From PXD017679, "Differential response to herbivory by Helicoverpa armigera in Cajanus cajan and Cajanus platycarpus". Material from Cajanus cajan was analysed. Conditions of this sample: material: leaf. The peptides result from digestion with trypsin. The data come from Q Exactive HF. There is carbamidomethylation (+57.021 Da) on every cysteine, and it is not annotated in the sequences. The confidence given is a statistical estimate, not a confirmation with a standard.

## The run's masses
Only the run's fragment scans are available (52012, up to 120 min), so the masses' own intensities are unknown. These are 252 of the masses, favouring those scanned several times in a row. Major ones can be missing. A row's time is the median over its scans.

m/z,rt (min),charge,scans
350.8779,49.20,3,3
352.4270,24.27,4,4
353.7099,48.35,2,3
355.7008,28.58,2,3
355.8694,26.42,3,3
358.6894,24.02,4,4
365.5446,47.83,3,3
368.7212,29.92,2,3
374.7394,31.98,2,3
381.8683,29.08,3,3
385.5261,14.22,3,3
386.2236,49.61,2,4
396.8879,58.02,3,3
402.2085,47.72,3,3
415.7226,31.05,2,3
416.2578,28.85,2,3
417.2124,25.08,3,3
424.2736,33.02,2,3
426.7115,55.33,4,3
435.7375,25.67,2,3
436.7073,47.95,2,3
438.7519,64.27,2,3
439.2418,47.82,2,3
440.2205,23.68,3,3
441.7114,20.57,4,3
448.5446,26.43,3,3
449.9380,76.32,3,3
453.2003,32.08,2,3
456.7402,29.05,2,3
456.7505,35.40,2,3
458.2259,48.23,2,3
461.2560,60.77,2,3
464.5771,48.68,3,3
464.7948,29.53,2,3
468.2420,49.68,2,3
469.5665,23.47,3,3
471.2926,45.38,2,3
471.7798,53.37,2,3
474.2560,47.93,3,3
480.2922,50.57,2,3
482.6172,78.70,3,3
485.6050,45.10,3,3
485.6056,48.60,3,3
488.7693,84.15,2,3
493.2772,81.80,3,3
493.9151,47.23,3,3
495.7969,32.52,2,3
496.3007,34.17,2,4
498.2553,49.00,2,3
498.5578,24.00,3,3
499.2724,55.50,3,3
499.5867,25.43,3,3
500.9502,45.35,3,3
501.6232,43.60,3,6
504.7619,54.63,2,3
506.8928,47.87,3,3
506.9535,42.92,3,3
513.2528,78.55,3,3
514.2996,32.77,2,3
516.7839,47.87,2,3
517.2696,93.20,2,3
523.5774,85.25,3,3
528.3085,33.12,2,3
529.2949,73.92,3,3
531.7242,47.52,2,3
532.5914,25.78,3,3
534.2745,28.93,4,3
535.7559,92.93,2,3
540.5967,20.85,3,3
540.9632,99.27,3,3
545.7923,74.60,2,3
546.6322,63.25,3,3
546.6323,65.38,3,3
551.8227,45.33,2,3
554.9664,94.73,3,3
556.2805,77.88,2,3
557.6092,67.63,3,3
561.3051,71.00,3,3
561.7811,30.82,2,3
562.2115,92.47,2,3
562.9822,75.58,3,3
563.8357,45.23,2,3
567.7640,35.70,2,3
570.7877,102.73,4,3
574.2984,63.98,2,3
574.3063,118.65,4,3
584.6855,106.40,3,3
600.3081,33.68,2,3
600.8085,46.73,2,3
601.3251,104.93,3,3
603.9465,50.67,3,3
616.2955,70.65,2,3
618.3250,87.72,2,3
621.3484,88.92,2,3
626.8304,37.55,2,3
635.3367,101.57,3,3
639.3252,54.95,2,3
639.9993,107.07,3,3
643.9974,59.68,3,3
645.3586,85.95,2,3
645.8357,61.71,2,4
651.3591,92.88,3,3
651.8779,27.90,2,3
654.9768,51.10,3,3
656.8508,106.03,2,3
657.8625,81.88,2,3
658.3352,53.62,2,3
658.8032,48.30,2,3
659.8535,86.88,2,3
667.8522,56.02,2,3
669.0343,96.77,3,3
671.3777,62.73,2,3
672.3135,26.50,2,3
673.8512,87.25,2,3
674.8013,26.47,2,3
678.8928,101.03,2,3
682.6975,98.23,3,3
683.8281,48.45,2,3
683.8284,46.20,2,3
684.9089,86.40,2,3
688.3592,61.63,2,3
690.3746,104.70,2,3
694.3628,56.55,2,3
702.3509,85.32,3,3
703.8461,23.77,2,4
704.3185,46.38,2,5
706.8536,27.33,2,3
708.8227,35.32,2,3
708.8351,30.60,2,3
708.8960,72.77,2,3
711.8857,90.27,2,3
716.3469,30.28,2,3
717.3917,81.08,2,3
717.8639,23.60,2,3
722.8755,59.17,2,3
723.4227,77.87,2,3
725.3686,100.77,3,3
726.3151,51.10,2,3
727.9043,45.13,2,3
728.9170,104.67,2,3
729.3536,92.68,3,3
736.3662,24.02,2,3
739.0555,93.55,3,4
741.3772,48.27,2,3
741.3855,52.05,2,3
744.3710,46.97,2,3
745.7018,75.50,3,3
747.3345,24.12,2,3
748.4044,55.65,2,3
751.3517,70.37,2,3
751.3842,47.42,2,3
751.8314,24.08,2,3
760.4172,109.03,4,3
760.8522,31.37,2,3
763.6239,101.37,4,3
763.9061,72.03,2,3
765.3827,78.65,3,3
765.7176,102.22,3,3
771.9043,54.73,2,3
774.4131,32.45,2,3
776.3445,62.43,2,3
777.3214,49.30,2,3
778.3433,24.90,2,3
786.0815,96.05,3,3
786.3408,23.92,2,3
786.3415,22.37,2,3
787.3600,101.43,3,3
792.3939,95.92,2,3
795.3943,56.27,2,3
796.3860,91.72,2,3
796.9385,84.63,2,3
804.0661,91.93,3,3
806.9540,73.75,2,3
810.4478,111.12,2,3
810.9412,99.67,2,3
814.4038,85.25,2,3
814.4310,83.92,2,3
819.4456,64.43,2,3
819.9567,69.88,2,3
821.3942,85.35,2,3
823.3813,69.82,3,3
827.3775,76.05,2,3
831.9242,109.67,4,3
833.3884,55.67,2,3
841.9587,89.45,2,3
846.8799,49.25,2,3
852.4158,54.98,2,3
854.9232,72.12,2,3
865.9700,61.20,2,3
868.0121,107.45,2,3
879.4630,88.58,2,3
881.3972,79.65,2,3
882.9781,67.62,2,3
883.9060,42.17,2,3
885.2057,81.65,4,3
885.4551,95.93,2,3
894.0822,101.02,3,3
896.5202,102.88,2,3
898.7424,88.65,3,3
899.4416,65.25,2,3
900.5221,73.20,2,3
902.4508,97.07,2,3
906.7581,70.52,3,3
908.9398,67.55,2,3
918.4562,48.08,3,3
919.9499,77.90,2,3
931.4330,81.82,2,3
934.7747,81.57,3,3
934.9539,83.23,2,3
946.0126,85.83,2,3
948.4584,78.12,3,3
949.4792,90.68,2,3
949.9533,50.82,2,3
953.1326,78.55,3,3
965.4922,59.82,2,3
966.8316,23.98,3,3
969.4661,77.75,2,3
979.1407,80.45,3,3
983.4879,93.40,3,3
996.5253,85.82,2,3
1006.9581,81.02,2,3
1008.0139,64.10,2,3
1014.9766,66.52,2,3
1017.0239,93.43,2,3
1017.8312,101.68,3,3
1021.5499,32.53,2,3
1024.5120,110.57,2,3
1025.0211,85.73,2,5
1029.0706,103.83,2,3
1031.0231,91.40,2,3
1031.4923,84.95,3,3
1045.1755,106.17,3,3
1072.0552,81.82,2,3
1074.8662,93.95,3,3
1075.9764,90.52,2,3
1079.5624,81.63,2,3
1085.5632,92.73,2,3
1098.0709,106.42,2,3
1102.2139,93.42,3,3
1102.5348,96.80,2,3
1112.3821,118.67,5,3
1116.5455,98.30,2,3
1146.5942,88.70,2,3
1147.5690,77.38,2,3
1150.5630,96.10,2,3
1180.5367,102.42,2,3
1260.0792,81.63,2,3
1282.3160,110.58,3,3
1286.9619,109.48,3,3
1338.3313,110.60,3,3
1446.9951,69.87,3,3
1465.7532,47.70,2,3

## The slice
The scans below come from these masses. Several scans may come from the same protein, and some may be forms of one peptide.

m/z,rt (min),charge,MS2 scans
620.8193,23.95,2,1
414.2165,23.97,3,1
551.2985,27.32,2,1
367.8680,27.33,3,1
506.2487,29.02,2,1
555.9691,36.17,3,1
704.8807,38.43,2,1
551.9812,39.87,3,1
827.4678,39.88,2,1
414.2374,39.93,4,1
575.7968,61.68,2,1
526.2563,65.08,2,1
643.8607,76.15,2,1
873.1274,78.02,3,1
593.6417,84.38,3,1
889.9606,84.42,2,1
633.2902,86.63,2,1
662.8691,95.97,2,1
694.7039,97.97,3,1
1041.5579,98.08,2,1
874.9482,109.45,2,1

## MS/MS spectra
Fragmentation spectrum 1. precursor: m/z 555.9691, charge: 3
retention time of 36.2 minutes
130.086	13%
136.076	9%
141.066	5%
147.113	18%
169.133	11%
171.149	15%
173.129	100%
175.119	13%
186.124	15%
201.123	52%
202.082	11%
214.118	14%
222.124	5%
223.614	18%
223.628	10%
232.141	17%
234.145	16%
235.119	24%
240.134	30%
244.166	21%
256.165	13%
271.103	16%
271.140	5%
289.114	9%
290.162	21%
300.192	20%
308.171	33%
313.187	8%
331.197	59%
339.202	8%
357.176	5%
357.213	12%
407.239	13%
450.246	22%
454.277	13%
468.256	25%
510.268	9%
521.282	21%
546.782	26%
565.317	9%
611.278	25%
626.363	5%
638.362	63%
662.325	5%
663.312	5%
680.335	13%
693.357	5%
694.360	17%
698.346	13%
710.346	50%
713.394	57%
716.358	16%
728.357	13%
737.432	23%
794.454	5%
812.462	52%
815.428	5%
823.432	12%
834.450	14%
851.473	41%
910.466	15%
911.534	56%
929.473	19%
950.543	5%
Peptide: EKVNGSTVNVGIHPSK (prob. 0.99)
Source protein: 60S ribosomal protein L26-1 (KK1_017574, A0A151T7I3)
Ion assignments: 130.086 is y1-17 | 147.113 is y1 | 234.145 is y2 | 240.134 is b2-18 | 271.140 is internal-VNG | 308.171 is internal-GIH | 313.187 is y3-18 | 331.197 is y3 | 339.202 is b3-18 | 357.213 is b3 | 407.239 is internal-VGIH | 450.246 is y4-18 | 468.256 is y4 | 510.268 is b5-18 | 638.362 is y6 | 698.346 is b7-18 | 716.358 is b7 | 737.432 is y7 | 815.428 is b8 | 834.450 is y8-17 | 851.473 is y8 | 929.473 is b9 | 950.543 is y9

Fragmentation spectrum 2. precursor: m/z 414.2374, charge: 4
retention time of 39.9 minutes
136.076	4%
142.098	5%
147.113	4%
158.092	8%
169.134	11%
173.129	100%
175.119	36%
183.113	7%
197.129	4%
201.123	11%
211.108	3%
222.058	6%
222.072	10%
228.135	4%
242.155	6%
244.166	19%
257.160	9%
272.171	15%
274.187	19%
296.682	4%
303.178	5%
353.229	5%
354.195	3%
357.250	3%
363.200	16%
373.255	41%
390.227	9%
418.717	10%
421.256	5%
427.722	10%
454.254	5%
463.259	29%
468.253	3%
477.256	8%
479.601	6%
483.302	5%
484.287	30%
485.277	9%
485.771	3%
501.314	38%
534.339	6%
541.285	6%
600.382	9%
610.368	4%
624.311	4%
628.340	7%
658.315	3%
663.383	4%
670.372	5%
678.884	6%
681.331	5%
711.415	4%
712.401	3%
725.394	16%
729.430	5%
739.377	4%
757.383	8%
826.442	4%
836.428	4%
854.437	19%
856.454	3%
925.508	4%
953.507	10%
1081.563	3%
Peptide: SIPVRKEDEVQVVR (prob. 0.99)
Source protein: 60S ribosomal protein L26-1 (KK1_017574, A0A151T7I3)
Ion assignments: 158.092 is y1-17 | 169.134 is internal-PV-28 | 173.129 is a2 | 175.119 is y1 | 183.113 is b2-18 | 197.129 is internal-PV | 201.123 is b2 | 228.135 is internal-VQ | 257.160 is y2-17 | 274.187 is y2 | 353.229 is internal-PVR | 373.255 is y3 | 454.254 is b8-18^2+ | 463.259 is b8^2+ | 483.302 is y4-18 | 484.287 is y4-17 | 485.277 is y12^3+ | 501.314 is y4 | 600.382 is y5 | 610.368 is internal-PVRKE | 670.372 is y11-17^2+ | 678.884 is y11^2+ | 711.415 is y6-18 | 712.401 is y6-17 | 725.394 is internal-PVRKED | 729.430 is y6 | 826.442 is y7-18 | 925.508 is b8

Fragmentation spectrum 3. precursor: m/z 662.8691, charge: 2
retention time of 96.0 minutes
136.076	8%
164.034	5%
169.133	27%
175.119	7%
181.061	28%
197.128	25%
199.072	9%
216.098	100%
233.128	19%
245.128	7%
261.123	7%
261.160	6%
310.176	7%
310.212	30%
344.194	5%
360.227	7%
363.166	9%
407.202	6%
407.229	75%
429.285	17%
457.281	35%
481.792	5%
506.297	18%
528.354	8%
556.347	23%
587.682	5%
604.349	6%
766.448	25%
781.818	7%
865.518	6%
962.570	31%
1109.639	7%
Peptide: SQFPVLFVPYK (prob. 0.99)
Source protein: Uncharacterized protein C3orf32 (KK1_040804, A0A151R5Z1)
Ion assignments: 136.076 is imm Y | 169.133 is internal-PV-28 | 197.128 is internal-PV | 199.072 is b2-17 | 216.098 is b2 | 233.128 is internal-PY-28 | 245.128 is internal-FP | 261.123 is internal-PY | 261.160 is internal-LF | 310.176 is y2 | 310.212 is internal-PVL | 344.194 is internal-FPV | 360.227 is internal-VLF | 363.166 is b3 | 407.229 is y3 | 457.281 is internal-FPVL | 481.792 is y8^2+ | 506.297 is y4 | 556.347 is internal-PVLFV | 766.448 is y6 | 865.518 is y7 | 962.570 is y8 | 1109.639 is y9

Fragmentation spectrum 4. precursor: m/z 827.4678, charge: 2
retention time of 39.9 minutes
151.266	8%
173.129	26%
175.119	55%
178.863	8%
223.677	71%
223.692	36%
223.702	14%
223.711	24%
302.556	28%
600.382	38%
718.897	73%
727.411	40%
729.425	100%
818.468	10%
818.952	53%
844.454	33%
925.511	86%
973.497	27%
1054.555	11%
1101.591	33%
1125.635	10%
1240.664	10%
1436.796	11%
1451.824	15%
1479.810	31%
The same neutral mass as scan 2, in a different charge state and at about the same time. The peaks in common include scan 2's b8, y1, y5 and y6.
Peptide: SIPVRKEDEVQVVR (prob. 0.99)
Source protein: 60S ribosomal protein L26-1 (KK1_017574, A0A151T7I3)
Ion assignments: 173.129 is a2 | 175.119 is y1 | 600.382 is y5 | 718.897 is y12-17^2+ | 727.411 is y12^2+ | 729.425 is y6 | 818.468 is parent-18^2+ | 818.952 is parent-17^2+ | 844.454 is y7 | 925.511 is b8 | 973.497 is y8 | 1054.555 is b9 | 1101.591 is y9 | 1240.664 is y10-17 | 1436.796 is y12-17 | 1451.824 is a13 | 1479.810 is b13

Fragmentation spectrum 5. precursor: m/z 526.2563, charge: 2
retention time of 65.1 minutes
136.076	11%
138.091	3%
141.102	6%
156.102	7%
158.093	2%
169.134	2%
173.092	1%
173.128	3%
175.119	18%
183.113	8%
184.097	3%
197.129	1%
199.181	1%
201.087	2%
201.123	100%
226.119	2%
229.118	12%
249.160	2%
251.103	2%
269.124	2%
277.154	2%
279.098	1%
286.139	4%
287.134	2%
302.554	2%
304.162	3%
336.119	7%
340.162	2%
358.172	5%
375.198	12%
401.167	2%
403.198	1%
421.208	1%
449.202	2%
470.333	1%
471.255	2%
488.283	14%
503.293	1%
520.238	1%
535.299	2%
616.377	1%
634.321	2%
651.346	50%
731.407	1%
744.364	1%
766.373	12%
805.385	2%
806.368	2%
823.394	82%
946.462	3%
Peptide: DLGDYLAER (prob. 0.99)
Source protein: Carbamoyl phosphate synthase small chain, chloroplastic (KK1_008593, A0A151TQT1)
Ion assignments: 136.076 is imm Y | 158.093 is y1-17 | 173.092 is internal-AE-28 | 175.119 is y1 | 201.087 is internal-AE | 201.123 is a2 | 229.118 is b2 | 249.160 is internal-YL-28 | 251.103 is internal-DY-28 | 277.154 is internal-YL | 279.098 is internal-DY | 286.139 is b3 | 287.134 is y2-17 | 304.162 is y2 | 336.119 is internal-GDY | 358.172 is y3-17 | 375.198 is y3 | 401.167 is b4 | 403.198 is y7-18^2+ | 449.202 is internal-LGDY | 471.255 is y4-17 | 488.283 is y4 | 634.321 is y5-17 | 651.346 is y5 | 766.373 is y6 | 805.385 is y7-18 | 806.368 is y7-17 | 823.394 is y7

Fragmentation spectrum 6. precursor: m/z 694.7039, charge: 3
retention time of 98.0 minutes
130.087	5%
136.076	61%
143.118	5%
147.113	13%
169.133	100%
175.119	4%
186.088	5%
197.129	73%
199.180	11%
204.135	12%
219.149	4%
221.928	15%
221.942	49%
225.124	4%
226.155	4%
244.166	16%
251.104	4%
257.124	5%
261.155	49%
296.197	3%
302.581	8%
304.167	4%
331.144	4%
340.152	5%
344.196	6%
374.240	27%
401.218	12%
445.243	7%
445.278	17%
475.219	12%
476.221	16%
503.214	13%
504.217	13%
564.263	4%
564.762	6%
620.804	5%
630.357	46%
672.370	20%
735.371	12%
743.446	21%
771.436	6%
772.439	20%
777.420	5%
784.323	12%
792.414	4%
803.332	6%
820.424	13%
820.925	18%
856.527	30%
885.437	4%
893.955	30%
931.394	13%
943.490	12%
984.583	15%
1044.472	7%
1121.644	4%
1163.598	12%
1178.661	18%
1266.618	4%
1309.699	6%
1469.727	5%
Peptide: VPVFGICMGHQLLGQALGGK (prob. 0.99)
Source protein: Carbamoyl phosphate synthase small chain, chloroplastic (KK1_008593, A0A151TQT1)
Ion assignments: 130.087 is y1-17 | 147.113 is y1 | 169.133 is a2 | 186.088 is internal-GQ | 197.129 is b2 | 204.135 is y2 | 257.124 is internal-GQA | 261.155 is y3 | 296.197 is b3 | 304.167 is internal-VFG | 331.144 is internal-GIC | 344.196 is internal-PVF | 374.240 is y4 | 401.218 is internal-PVFG | 445.278 is y5 | 630.357 is y7 | 735.371 is y14^2+ | 743.446 is y8 | 820.424 is y16^2+ | 820.925 is y16^2+ 13C | 856.527 is y9 | 885.437 is y17-17^2+ | 893.955 is y17^2+ | 943.490 is y18^2+ | 984.583 is y10 | 1121.644 is y11 | 1178.661 is y12 | 1309.699 is y13 | 1469.727 is y14

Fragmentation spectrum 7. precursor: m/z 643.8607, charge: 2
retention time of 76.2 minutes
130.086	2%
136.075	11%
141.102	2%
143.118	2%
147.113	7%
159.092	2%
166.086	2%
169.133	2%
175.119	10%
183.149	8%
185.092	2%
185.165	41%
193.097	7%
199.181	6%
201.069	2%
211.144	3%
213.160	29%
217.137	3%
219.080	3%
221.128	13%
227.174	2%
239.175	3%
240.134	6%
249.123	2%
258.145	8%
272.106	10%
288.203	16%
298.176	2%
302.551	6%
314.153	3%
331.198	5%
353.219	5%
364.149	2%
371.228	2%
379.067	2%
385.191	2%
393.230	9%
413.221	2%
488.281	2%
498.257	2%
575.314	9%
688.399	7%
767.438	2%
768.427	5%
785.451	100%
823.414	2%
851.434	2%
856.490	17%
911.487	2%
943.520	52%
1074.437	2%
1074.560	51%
Peptide: VLMSAPLSAELR (prob. 0.99)
Source protein: 60S ribosomal protein L26-1 (KK1_017574, A0A151T7I3)
Ion assignments: 175.119 is y1 | 183.149 is internal-PL-28 | 185.165 is a2 | 201.069 is internal-MS-18 | 211.144 is internal-PL | 213.160 is b2 | 219.080 is internal-MS | 288.203 is y2 | 298.176 is internal-PLS | 393.230 is y7^2+ | 413.221 is b4-18 | 488.281 is y4 | 498.257 is internal-PLSAE | 575.314 is y5 | 688.399 is y6 | 767.438 is y7-18 | 768.427 is y7-17 | 785.451 is y7 | 856.490 is y8 | 943.520 is y9 | 1074.560 is y10

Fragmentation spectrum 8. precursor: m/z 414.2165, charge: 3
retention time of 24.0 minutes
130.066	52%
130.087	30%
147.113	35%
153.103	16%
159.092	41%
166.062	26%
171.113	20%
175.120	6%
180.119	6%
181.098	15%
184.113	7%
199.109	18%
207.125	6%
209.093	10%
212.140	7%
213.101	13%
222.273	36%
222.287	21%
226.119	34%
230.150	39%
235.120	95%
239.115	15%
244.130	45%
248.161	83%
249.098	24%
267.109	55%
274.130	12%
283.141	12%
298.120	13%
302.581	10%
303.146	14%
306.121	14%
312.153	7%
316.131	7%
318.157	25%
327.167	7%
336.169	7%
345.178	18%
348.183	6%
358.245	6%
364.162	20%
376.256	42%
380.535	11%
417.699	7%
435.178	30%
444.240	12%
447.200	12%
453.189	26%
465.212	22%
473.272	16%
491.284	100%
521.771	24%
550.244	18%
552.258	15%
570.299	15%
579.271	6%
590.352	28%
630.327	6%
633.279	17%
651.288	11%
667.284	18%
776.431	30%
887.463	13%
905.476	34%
Peptide: TPHEWVDKTK (prob. 0.99)
Source protein: Carbamoyl phosphate synthase small chain, chloroplastic (KK1_008593, A0A151TQT1)
Ion assignments: 130.087 is y1-17 | 147.113 is y1 | 159.092 is imm W | 171.113 is a2 | 180.119 is y3-17^2+ | 181.098 is b2-18 | 199.109 is b2 | 207.125 is internal-PH-28 | 230.150 is y2-18 | 235.120 is internal-PH | 239.115 is internal-HE-28 | 244.130 is internal-DK | 248.161 is y2 | 249.098 is internal-HE-18 | 267.109 is internal-HE | 298.120 is internal-EW-18 | 316.131 is internal-EW | 318.157 is b3-18 | 327.167 is internal-DKT-18 | 336.169 is b3 | 345.178 is internal-DKT | 348.183 is y8^3+ | 358.245 is y3-18 | 364.162 is internal-PHE | 376.256 is y3 | 380.535 is y9^3+ | 435.178 is internal-HEW-18 | 444.240 is y7-18^2+ | 447.200 is b4-18 | 453.189 is internal-HEW | 465.212 is b4 | 473.272 is y4-18 | 491.284 is y4 | 521.771 is y8^2+ | 550.244 is internal-PHEW | 552.258 is internal-HEWV | 570.299 is y9^2+ | 590.352 is y5 | 633.279 is b5-18 | 651.288 is b5 | 776.431 is y6 | 887.463 is y7-18 | 905.476 is y7

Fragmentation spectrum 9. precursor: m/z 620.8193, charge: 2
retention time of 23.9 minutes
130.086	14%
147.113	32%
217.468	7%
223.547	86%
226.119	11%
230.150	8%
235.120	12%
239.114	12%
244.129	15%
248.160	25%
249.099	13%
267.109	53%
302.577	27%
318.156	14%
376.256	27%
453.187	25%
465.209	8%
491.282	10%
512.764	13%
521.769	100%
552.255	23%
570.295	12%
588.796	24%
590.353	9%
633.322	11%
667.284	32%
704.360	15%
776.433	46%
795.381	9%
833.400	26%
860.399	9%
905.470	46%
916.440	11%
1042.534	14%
Same neutral mass as scan 8, at another charge and at about the same time. The peaks in common include scan 8's y2, y3, y4, y5, y6, y7, y8^2+ and y9^2+.
Peptide: TPHEWVDKTK (prob. 0.99)
Source protein: Carbamoyl phosphate synthase small chain, chloroplastic (KK1_008593, A0A151TQT1)
Ion assignments: 130.086 is y1-17 | 147.113 is y1 | 230.150 is y2-18 | 235.120 is internal-PH | 239.114 is internal-HE-28 | 244.129 is internal-DK | 248.160 is y2 | 249.099 is internal-HE-18 | 267.109 is internal-HE | 318.156 is b3-18 | 376.256 is y3 | 453.187 is internal-HEW | 465.209 is b4 | 491.282 is y4 | 512.764 is y8-18^2+ | 521.769 is y8^2+ | 552.255 is internal-HEWV | 570.295 is y9^2+ | 590.353 is y5 | 776.433 is y6 | 905.470 is y7 | 1042.534 is y8

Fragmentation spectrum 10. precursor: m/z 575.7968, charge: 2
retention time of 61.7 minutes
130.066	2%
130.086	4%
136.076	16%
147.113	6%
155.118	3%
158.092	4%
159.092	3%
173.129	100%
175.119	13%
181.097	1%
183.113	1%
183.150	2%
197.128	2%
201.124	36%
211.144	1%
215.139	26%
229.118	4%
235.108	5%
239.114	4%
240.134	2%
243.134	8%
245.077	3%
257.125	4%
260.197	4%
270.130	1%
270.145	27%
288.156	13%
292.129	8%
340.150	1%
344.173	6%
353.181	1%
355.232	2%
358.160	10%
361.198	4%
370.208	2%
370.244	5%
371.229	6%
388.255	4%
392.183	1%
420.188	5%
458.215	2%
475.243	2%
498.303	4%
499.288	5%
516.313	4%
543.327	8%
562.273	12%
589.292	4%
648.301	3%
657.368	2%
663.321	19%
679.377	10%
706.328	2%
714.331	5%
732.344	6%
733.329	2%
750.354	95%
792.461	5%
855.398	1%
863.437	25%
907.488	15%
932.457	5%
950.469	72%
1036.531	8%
Peptide: SLSISTSNWR (prob. 0.99)
Source protein: Carbamoyl phosphate synthase small chain, chloroplastic (KK1_008593, A0A151TQT1)
Ion assignments: 158.092 is y1-17 | 159.092 is imm W | 173.129 is a2 | 175.119 is y1 | 183.113 is b2-18 | 201.124 is b2 | 270.145 is b3-18 | 288.156 is b3 | 344.173 is y2-17 | 361.198 is y2 | 458.215 is y3-17 | 475.243 is y3 | 562.273 is y4 | 663.321 is y5 | 732.344 is y6-18 | 733.329 is y6-17 | 750.354 is y6 | 863.437 is y7 | 932.457 is y8-18 | 950.469 is y8

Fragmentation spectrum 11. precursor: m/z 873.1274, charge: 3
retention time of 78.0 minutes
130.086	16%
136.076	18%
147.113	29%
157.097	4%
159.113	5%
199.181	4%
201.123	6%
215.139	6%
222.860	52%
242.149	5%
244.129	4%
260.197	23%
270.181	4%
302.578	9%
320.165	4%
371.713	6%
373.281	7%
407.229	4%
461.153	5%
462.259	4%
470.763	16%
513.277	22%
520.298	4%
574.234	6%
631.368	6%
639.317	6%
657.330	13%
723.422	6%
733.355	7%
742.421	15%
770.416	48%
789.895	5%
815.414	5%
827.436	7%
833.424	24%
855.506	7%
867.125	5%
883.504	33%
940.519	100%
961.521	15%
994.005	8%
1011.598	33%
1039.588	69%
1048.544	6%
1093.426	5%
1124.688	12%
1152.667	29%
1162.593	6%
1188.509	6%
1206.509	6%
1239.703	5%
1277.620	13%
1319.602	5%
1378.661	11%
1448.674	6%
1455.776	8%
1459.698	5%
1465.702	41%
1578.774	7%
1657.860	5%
Peptide: LRQDGSLIGVLSTDNSKSDEELLK (prob. 0.99)
Source protein: Carbamoyl phosphate synthase small chain, chloroplastic (KK1_008593, A0A151TQT1)
Ion assignments: 130.086 is y1-17 | 147.113 is y1 | 157.097 is internal-GV | 201.123 is internal-SL | 260.197 is y2 | 270.181 is internal-IGV | 320.165 is b6-18^2+ | 373.281 is y3 | 461.153 is internal-SDEE | 470.763 is b9^2+ | 513.277 is b4 | 520.298 is b10^2+ | 631.368 is y5 | 639.317 is y11^2+ | 657.330 is b6 | 733.355 is y13^2+ | 742.421 is a7 | 770.416 is b7 | 789.895 is y14^2+ | 815.414 is y7-18 | 833.424 is y7 | 855.506 is a8 | 867.125 is parent-18^3+ | 883.504 is b8 | 940.519 is b9 | 961.521 is y8 | 994.005 is b19^2+ | 1011.598 is a10 | 1039.588 is b10 | 1048.544 is y9 | 1152.667 is b11 | 1162.593 is y10 | 1239.703 is b12 | 1277.620 is y11 | 1378.661 is y12 | 1448.674 is y13-17 | 1455.776 is b14 | 1465.702 is y13 | 1578.774 is y14

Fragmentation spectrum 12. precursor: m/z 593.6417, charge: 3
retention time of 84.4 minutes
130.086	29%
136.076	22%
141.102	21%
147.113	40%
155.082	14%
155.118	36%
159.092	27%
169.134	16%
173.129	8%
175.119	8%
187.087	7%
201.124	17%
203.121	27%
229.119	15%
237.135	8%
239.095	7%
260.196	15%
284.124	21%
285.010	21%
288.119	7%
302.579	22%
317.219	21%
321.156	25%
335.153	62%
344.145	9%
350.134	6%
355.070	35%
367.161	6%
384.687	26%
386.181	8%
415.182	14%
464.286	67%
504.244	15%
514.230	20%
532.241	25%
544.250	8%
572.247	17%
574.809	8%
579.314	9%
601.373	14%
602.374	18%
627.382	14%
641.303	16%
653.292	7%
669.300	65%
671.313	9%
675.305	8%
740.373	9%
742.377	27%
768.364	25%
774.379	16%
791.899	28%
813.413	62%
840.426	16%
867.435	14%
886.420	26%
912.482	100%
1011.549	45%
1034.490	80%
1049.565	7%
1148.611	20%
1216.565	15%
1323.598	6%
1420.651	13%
Peptide: VPGETFHVVAYDFGIK (prob. 0.99)
Source protein: Carbamoyl phosphate synthase small chain, chloroplastic (KK1_008593, A0A151TQT1)
Ion assignments: 130.086 is y1-17 | 136.076 is imm Y | 147.113 is y1 | 155.082 is internal-PG | 169.134 is a2 | 237.135 is internal-HV | 260.196 is y2 | 284.124 is internal-PGE | 288.119 is internal-GET | 317.219 is y3 | 350.134 is internal-AYD | 384.687 is b7^2+ | 386.181 is internal-TFH | 464.286 is y4 | 532.241 is internal-PGETF | 574.809 is y10^2+ | 579.314 is y5 | 669.300 is internal-PGETFH | 740.373 is a7 | 742.377 is y6 | 768.364 is b7 | 791.899 is y14^2+ | 813.413 is y7 | 840.426 is y15^2+ | 867.435 is b8 | 912.482 is y8 | 1011.549 is y9 | 1148.611 is y10

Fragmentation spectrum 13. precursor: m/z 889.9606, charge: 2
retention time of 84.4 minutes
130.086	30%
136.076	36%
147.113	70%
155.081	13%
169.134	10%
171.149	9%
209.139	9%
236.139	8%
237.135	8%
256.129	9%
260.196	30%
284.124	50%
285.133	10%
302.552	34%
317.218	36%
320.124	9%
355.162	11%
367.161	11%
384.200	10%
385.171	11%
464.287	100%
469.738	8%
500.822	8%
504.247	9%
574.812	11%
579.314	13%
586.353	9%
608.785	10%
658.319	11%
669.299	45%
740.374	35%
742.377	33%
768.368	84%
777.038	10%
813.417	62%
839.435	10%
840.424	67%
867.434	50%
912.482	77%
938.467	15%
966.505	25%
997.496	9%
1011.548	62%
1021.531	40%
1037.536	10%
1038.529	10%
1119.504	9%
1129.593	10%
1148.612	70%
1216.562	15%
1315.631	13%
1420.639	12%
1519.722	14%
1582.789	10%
Same neutral mass as scan 12, in a different charge state and at about the same time. The peaks in common include that scan's y5, y6, y7, y8, y9, y10, y10^2+ and y15^2+.
Peptide: VPGETFHVVAYDFGIK (prob. 0.99)
Source protein: Carbamoyl phosphate synthase small chain, chloroplastic (KK1_008593, A0A151TQT1)
Ion assignments: 130.086 is y1-17 | 136.076 is imm Y | 147.113 is y1 | 155.081 is internal-PG | 169.134 is a2 | 209.139 is internal-HV-28 | 236.139 is b3-18 | 237.135 is internal-HV | 260.196 is y2 | 284.124 is internal-PGE | 285.133 is internal-FH | 317.218 is y3 | 320.124 is internal-DFG | 384.200 is internal-FHV | 385.171 is internal-PGET | 464.287 is y4 | 574.812 is y10^2+ | 579.314 is y5 | 658.319 is b12^2+ | 669.299 is internal-PGETFH | 740.374 is a7 | 742.377 is y6 | 768.368 is b7 | 813.417 is y7 | 839.435 is a8 | 840.424 is y15^2+ | 867.434 is b8 | 912.482 is y8 | 966.505 is b9 | 1011.548 is y9 | 1037.536 is b10 | 1148.612 is y10 | 1315.631 is b12 | 1519.722 is b14 | 1582.789 is y14

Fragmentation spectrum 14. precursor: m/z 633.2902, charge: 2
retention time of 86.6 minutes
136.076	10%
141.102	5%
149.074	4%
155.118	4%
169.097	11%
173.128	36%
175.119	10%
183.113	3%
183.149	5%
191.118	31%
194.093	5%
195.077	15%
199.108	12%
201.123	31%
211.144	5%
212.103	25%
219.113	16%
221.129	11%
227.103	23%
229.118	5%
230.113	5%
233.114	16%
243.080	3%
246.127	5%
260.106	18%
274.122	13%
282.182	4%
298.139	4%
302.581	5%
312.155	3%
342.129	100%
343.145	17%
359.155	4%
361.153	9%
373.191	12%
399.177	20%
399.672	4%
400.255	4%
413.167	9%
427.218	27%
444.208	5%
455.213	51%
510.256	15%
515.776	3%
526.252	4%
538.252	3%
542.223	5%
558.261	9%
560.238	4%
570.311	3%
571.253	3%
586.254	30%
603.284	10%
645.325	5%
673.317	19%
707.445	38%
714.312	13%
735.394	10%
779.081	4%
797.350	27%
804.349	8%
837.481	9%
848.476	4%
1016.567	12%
Peptide: FAPEDIMQTVD (prob. 0.90)
Source protein: 60S ribosomal protein L26-1 (KK1_017574, A0A151T7I3)
Ion assignments: 191.118 is a2 | 219.113 is b2 | 233.114 is y2 | 444.208 is y4-18 | 542.223 is b5-18 | 560.238 is b5 | 645.325 is a6 | 673.317 is b6 | 804.349 is b7

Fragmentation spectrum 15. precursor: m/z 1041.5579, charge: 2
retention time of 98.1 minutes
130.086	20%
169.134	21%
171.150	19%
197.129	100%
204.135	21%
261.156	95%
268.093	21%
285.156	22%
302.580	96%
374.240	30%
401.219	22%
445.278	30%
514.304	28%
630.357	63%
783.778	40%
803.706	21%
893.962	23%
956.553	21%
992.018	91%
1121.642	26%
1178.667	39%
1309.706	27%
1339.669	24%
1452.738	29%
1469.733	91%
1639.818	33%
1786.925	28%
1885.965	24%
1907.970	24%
The same neutral mass as scan 6, in a different charge state and at about the same time. Recurring here: that scan's y4, y5, y7, y11, y12, y13, y14 and y17^2+.
Peptide: VPVFGICMGHQLLGQALGGK (prob. 0.99)
Source protein: Carbamoyl phosphate synthase small chain, chloroplastic (KK1_008593, A0A151TQT1)
Ion assignments: 130.086 is y1-17 | 169.134 is a2 | 197.129 is b2 | 204.135 is y2 | 261.156 is y3 | 374.240 is y4 | 401.219 is internal-PVFG | 445.278 is y5 | 514.304 is internal-PVFGI | 630.357 is y7 | 893.962 is y17^2+ | 992.018 is y19^2+ | 1121.642 is y11 | 1178.667 is y12 | 1309.706 is y13 | 1339.669 is b12 | 1452.738 is b13 | 1469.733 is y14 | 1786.925 is y17 | 1885.965 is y18

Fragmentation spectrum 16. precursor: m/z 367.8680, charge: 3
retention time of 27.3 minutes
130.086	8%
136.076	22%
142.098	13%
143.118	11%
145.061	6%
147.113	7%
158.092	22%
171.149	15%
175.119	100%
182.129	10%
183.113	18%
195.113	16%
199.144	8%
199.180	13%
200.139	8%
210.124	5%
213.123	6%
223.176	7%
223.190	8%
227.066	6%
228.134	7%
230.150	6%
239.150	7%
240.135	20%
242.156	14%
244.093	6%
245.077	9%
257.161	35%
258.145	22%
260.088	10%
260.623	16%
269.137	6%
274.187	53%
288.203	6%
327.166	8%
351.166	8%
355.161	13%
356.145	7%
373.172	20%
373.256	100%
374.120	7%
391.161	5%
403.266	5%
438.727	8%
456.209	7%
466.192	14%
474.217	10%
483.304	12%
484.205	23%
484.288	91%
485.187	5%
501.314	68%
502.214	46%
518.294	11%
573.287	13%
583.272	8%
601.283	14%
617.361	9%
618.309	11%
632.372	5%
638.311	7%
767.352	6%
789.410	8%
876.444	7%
Against scan 2, the neutral mass is about 552.34 Da lighter. The peaks in common include scan 2's y1, y2, y3 and y4. Moved by the same mass: that scan's b8 to 373.172 (b3 here).
Peptide: KEDEVQVVR (prob. 0.99)
Source protein: 60S ribosomal protein L26-1 (KK1_017574, A0A151T7I3)
Ion assignments: 158.092 is y1-17 | 171.149 is internal-VV-28 | 175.119 is y1 | 199.144 is internal-VV | 200.139 is internal-VQ-28 | 227.066 is internal-ED-18 | 228.134 is internal-VQ | 230.150 is a2 | 240.135 is b2-18 | 245.077 is internal-ED | 257.161 is y2-17 | 258.145 is b2 | 274.187 is y2 | 355.161 is b3-18 | 356.145 is b3-17 | 373.172 is b3 | 373.256 is y3 | 374.120 is internal-EDE | 474.217 is a4 | 483.304 is y4-18 | 484.205 is b4-18 | 484.288 is y4-17 | 485.187 is b4-17 | 501.314 is y4 | 502.214 is b4 | 573.287 is a5 | 583.272 is b5-18 | 601.283 is b5

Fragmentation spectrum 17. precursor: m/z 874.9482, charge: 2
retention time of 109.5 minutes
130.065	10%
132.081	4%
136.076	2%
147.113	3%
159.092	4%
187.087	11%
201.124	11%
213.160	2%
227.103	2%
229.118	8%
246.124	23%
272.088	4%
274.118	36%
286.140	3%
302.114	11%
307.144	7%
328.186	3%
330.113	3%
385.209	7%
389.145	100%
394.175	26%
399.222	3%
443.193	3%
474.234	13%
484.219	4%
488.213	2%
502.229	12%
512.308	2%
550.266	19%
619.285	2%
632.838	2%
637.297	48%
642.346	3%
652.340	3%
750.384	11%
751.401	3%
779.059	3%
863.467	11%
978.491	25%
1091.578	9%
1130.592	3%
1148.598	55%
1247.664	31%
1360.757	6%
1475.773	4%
Peptide: SWDIVGIDLISGVSCK (prob. 0.99)
Source protein: Carbamoyl phosphate synthase small chain, chloroplastic (KK1_008593, A0A151TQT1)
Ion assignments: 147.113 is y1 | 159.092 is imm W | 201.124 is internal-IS | 213.160 is internal-IV | 229.118 is internal-DI | 246.124 is a2 | 274.118 is b2 | 286.140 is internal-GID | 302.114 is internal-WD | 307.144 is y2 | 328.186 is internal-DIV | 385.209 is internal-DIVG | 389.145 is b3 | 394.175 is y3 | 399.222 is internal-GIDL | 474.234 is a4 | 484.219 is b4-18 | 502.229 is b4 | 550.266 is y5 | 619.285 is y6-18 | 637.297 is y6 | 750.384 is y7 | 863.467 is y8 | 978.491 is y9 | 1091.578 is y10 | 1130.592 is y11-18 | 1148.598 is y11 | 1247.664 is y12 | 1360.757 is y13 | 1475.773 is y14

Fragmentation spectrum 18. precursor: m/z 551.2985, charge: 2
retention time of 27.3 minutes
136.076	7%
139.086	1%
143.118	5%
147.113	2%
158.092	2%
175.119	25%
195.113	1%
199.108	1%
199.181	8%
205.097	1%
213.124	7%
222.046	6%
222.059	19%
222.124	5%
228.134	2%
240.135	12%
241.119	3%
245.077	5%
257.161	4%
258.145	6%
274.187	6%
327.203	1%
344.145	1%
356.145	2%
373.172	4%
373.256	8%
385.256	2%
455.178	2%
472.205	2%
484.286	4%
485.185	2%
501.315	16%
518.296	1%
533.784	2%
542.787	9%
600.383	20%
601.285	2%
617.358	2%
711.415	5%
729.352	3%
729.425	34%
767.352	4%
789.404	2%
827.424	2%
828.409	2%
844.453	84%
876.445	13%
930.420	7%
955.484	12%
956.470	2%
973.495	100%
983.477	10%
The same neutral mass as scan 16, at another charge and at about the same time. The peaks in common include that scan's b2, b3, b5, y1, y2, y3 and y4.
Peptide: KEDEVQVVR (prob. 0.99)
Source protein: 60S ribosomal protein L26-1 (KK1_017574, A0A151T7I3)
Ion assignments: 158.092 is y1-17 | 175.119 is y1 | 228.134 is internal-VQ | 240.135 is b2-18 | 241.119 is b2-17 | 245.077 is internal-ED | 257.161 is y2-17 | 258.145 is b2 | 274.187 is y2 | 327.203 is internal-VQV | 344.145 is internal-DEV | 356.145 is b3-17 | 373.172 is b3 | 373.256 is y3 | 472.205 is internal-DEVQ | 484.286 is y4-17 | 485.185 is b4-17 | 501.315 is y4 | 542.787 is parent-17^2+ | 600.383 is y5 | 601.285 is b5 | 711.415 is y6-18 | 729.425 is y6 | 827.424 is y7-17 | 828.409 is b7 | 844.453 is y7 | 955.484 is y8-18 | 956.470 is y8-17 | 973.495 is y8

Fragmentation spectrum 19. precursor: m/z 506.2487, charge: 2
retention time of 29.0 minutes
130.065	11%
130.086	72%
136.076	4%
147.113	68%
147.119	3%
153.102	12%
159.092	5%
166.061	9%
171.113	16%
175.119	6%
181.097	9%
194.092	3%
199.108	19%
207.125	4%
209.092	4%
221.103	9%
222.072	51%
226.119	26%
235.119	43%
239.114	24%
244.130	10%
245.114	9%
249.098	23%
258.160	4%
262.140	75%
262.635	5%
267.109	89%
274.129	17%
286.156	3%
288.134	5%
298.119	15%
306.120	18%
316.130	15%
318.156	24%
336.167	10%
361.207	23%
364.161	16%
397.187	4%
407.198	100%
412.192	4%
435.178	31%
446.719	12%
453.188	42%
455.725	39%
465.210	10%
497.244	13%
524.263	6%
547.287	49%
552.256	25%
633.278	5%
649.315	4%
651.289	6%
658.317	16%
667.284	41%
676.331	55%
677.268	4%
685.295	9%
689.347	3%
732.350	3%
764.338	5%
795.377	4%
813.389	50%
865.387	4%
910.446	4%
Against scan 9, the neutral mass is about 229.14 Da lighter. Recurring here: scan 9's b4 and y1. Moved by the same mass: that scan's y4 to 262.140 (y2 here), y5 to 361.207 (y3 here), y6 to 547.287 (y4 here), y7 to 676.331 (y5 here), y8 to 813.389 (y6 here).
Peptide: TPHEWVDK (prob. 0.99)
Source protein: Carbamoyl phosphate synthase small chain, chloroplastic (KK1_008593, A0A151TQT1)
Ion assignments: 130.086 is y1-17 | 147.113 is y1 | 159.092 is imm W | 171.113 is a2 | 181.097 is b2-18 | 199.108 is b2 | 207.125 is internal-PH-28 | 235.119 is internal-PH | 239.114 is internal-HE-28 | 244.130 is y2-18 | 245.114 is y2-17 | 249.098 is internal-HE-18 | 258.160 is internal-WV-28 | 262.140 is y2 | 267.109 is internal-HE | 286.156 is internal-WV | 288.134 is internal-EW-28 | 298.119 is internal-EW-18 | 316.130 is internal-EW | 318.156 is b3-18 | 336.167 is b3 | 361.207 is y3 | 364.161 is internal-PHE | 407.198 is y6^2+ | 435.178 is internal-HEW-18 | 446.719 is y7-18^2+ | 453.188 is internal-HEW | 455.725 is y7^2+ | 465.210 is b4 | 497.244 is parent-18^2+ | 547.287 is y4 | 552.256 is internal-HEWV | 633.278 is b5-18 | 651.289 is b5 | 658.317 is y5-18 | 676.331 is y5 | 732.350 is b6-18 | 764.338 is internal-PHEWVD | 795.377 is y6-18 | 813.389 is y6 | 865.387 is b7 | 910.446 is y7

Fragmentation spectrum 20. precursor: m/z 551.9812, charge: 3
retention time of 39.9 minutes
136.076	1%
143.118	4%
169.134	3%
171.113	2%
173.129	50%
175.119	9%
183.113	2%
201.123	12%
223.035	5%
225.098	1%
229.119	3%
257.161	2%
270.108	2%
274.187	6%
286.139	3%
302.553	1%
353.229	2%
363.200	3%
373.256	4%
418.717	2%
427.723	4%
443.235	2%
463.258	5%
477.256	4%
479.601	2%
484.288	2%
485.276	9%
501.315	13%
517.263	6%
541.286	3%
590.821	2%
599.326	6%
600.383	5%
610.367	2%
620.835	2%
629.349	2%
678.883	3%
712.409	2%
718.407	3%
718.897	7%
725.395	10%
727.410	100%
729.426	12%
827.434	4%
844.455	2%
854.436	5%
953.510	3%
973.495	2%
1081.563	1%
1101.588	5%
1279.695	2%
The same neutral mass as scan 4, in a different charge state and at about the same time. Recurring here: scan 4's y1, y5, y6, y7, y8, y9 and y12^2+.
Peptide: SIPVRKEDEVQVVR (prob. 0.99)
Source protein: 60S ribosomal protein L26-1 (KK1_017574, A0A151T7I3)
Ion assignments: 173.129 is a2 | 175.119 is y1 | 183.113 is b2-18 | 201.123 is b2 | 229.119 is internal-EV | 257.161 is y2-17 | 274.187 is y2 | 353.229 is internal-PVR | 373.256 is y3 | 463.258 is b8^2+ | 484.288 is y4-17 | 485.276 is y12^3+ | 501.315 is y4 | 600.383 is y5 | 610.367 is internal-PVRKE | 620.835 is y10-17^2+ | 629.349 is y10^2+ | 678.883 is y11^2+ | 718.407 is y12-18^2+ | 718.897 is y12-17^2+ | 725.395 is internal-PVRKED | 727.410 is y12^2+ | 729.426 is y6 | 844.455 is y7 | 973.495 is y8 | 1101.588 is y9

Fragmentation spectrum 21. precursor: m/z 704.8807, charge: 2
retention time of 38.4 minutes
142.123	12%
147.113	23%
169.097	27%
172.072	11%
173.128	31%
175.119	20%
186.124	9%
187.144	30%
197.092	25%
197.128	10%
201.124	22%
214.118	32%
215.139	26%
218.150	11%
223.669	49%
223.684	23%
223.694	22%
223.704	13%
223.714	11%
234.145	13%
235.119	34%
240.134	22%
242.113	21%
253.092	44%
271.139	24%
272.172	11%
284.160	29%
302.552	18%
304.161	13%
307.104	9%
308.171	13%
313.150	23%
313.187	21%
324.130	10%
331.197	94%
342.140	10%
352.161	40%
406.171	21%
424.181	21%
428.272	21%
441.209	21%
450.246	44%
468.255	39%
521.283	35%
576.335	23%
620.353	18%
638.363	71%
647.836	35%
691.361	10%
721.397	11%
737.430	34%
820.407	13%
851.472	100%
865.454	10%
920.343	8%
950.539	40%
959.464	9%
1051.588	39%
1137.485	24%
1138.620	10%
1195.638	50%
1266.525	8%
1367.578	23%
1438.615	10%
Relative to scan 1, this peptide measures about 257.14 Da lighter. Recurring here: scan 1's y1, y2, y3, y4, y6, y7, y8 and y9.
Peptide: VNGSTVNVGIHPSK (prob. 0.99)
Source protein: 60S ribosomal protein L26-1 (KK1_017574, A0A151T7I3)
Ion assignments: 147.113 is y1 | 172.072 is internal-NG | 173.128 is internal-TV-28 | 186.124 is a2 | 197.092 is b2-17 | 201.124 is internal-TV | 214.118 is b2 | 234.145 is y2 | 235.119 is internal-HP | 271.139 is b3 | 308.171 is internal-GIH | 313.187 is y3-18 | 331.197 is y3 | 441.209 is b5-18 | 450.246 is y4-18 | 468.255 is y4 | 620.353 is y6-18 | 638.363 is y6 | 737.430 is y7 | 851.472 is y8 | 950.539 is y9 | 1051.588 is y10 | 1138.620 is y11 | 1195.638 is y12

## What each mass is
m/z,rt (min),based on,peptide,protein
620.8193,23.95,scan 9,TPHEWVDKTK,"Carbamoyl phosphate synthase small chain, chloroplastic (A0A151TQT1)"
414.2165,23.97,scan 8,TPHEWVDKTK,"Carbamoyl phosphate synthase small chain, chloroplastic (A0A151TQT1)"
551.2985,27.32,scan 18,KEDEVQVVR,60S ribosomal protein L26-1 (A0A151T7I3)
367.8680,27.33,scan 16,KEDEVQVVR,60S ribosomal protein L26-1 (A0A151T7I3)
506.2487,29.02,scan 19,TPHEWVDK,"Carbamoyl phosphate synthase small chain, chloroplastic (A0A151TQT1)"
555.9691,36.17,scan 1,EKVNGSTVNVGIHPSK,60S ribosomal protein L26-1 (A0A151T7I3)
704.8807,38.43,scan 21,VNGSTVNVGIHPSK,60S ribosomal protein L26-1 (A0A151T7I3)
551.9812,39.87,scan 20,SIPVRKEDEVQVVR,60S ribosomal protein L26-1 (A0A151T7I3)
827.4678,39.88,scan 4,SIPVRKEDEVQVVR,60S ribosomal protein L26-1 (A0A151T7I3)
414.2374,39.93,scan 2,SIPVRKEDEVQVVR,60S ribosomal protein L26-1 (A0A151T7I3)
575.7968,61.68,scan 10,SLSISTSNWR,"Carbamoyl phosphate synthase small chain, chloroplastic (A0A151TQT1)"
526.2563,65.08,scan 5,DLGDYLAER,"Carbamoyl phosphate synthase small chain, chloroplastic (A0A151TQT1)"
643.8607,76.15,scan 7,VLMSAPLSAELR,60S ribosomal protein L26-1 (A0A151T7I3)
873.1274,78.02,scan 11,LRQDGSLIGVLSTDNSKSDEELLK,"Carbamoyl phosphate synthase small chain, chloroplastic (A0A151TQT1)"
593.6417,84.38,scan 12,VPGETFHVVAYDFGIK,"Carbamoyl phosphate synthase small chain, chloroplastic (A0A151TQT1)"
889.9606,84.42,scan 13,VPGETFHVVAYDFGIK,"Carbamoyl phosphate synthase small chain, chloroplastic (A0A151TQT1)"
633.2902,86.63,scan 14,FAPEDIMQTVD,60S ribosomal protein L26-1 (A0A151T7I3)
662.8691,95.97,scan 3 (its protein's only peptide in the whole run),SQFPVLFVPYK,Uncharacterized protein C3orf32 (A0A151R5Z1) (rests on one peptide)
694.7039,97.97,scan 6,VPVFGICMGHQLLGQALGGK,"Carbamoyl phosphate synthase small chain, chloroplastic (A0A151TQT1)"
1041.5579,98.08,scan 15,VPVFGICMGHQLLGQALGGK,"Carbamoyl phosphate synthase small chain, chloroplastic (A0A151TQT1)"
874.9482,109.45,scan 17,SWDIVGIDLISGVSCK,"Carbamoyl phosphate synthase small chain, chloroplastic (A0A151TQT1)"

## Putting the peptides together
- Scans 1, 2, 4, 7, 14, 16, 18, 20 and 21: 6 peptides of 60S ribosomal protein L26-1 (KK1_017574, A0A151T7I3). These scans cover residues 28-39, 46-59, 87-102 and 136-146 of its 146 residues.
- Scans 5, 6, 8, 9, 10, 11, 12, 13, 15, 17 and 19: 8 peptides of Carbamoyl phosphate synthase small chain, chloroplastic (KK1_008593, A0A151TQT1). These scans cover residues 130-139, 143-151, 168-191, 195-220, 230-245 and 305-324 of its 439 residues.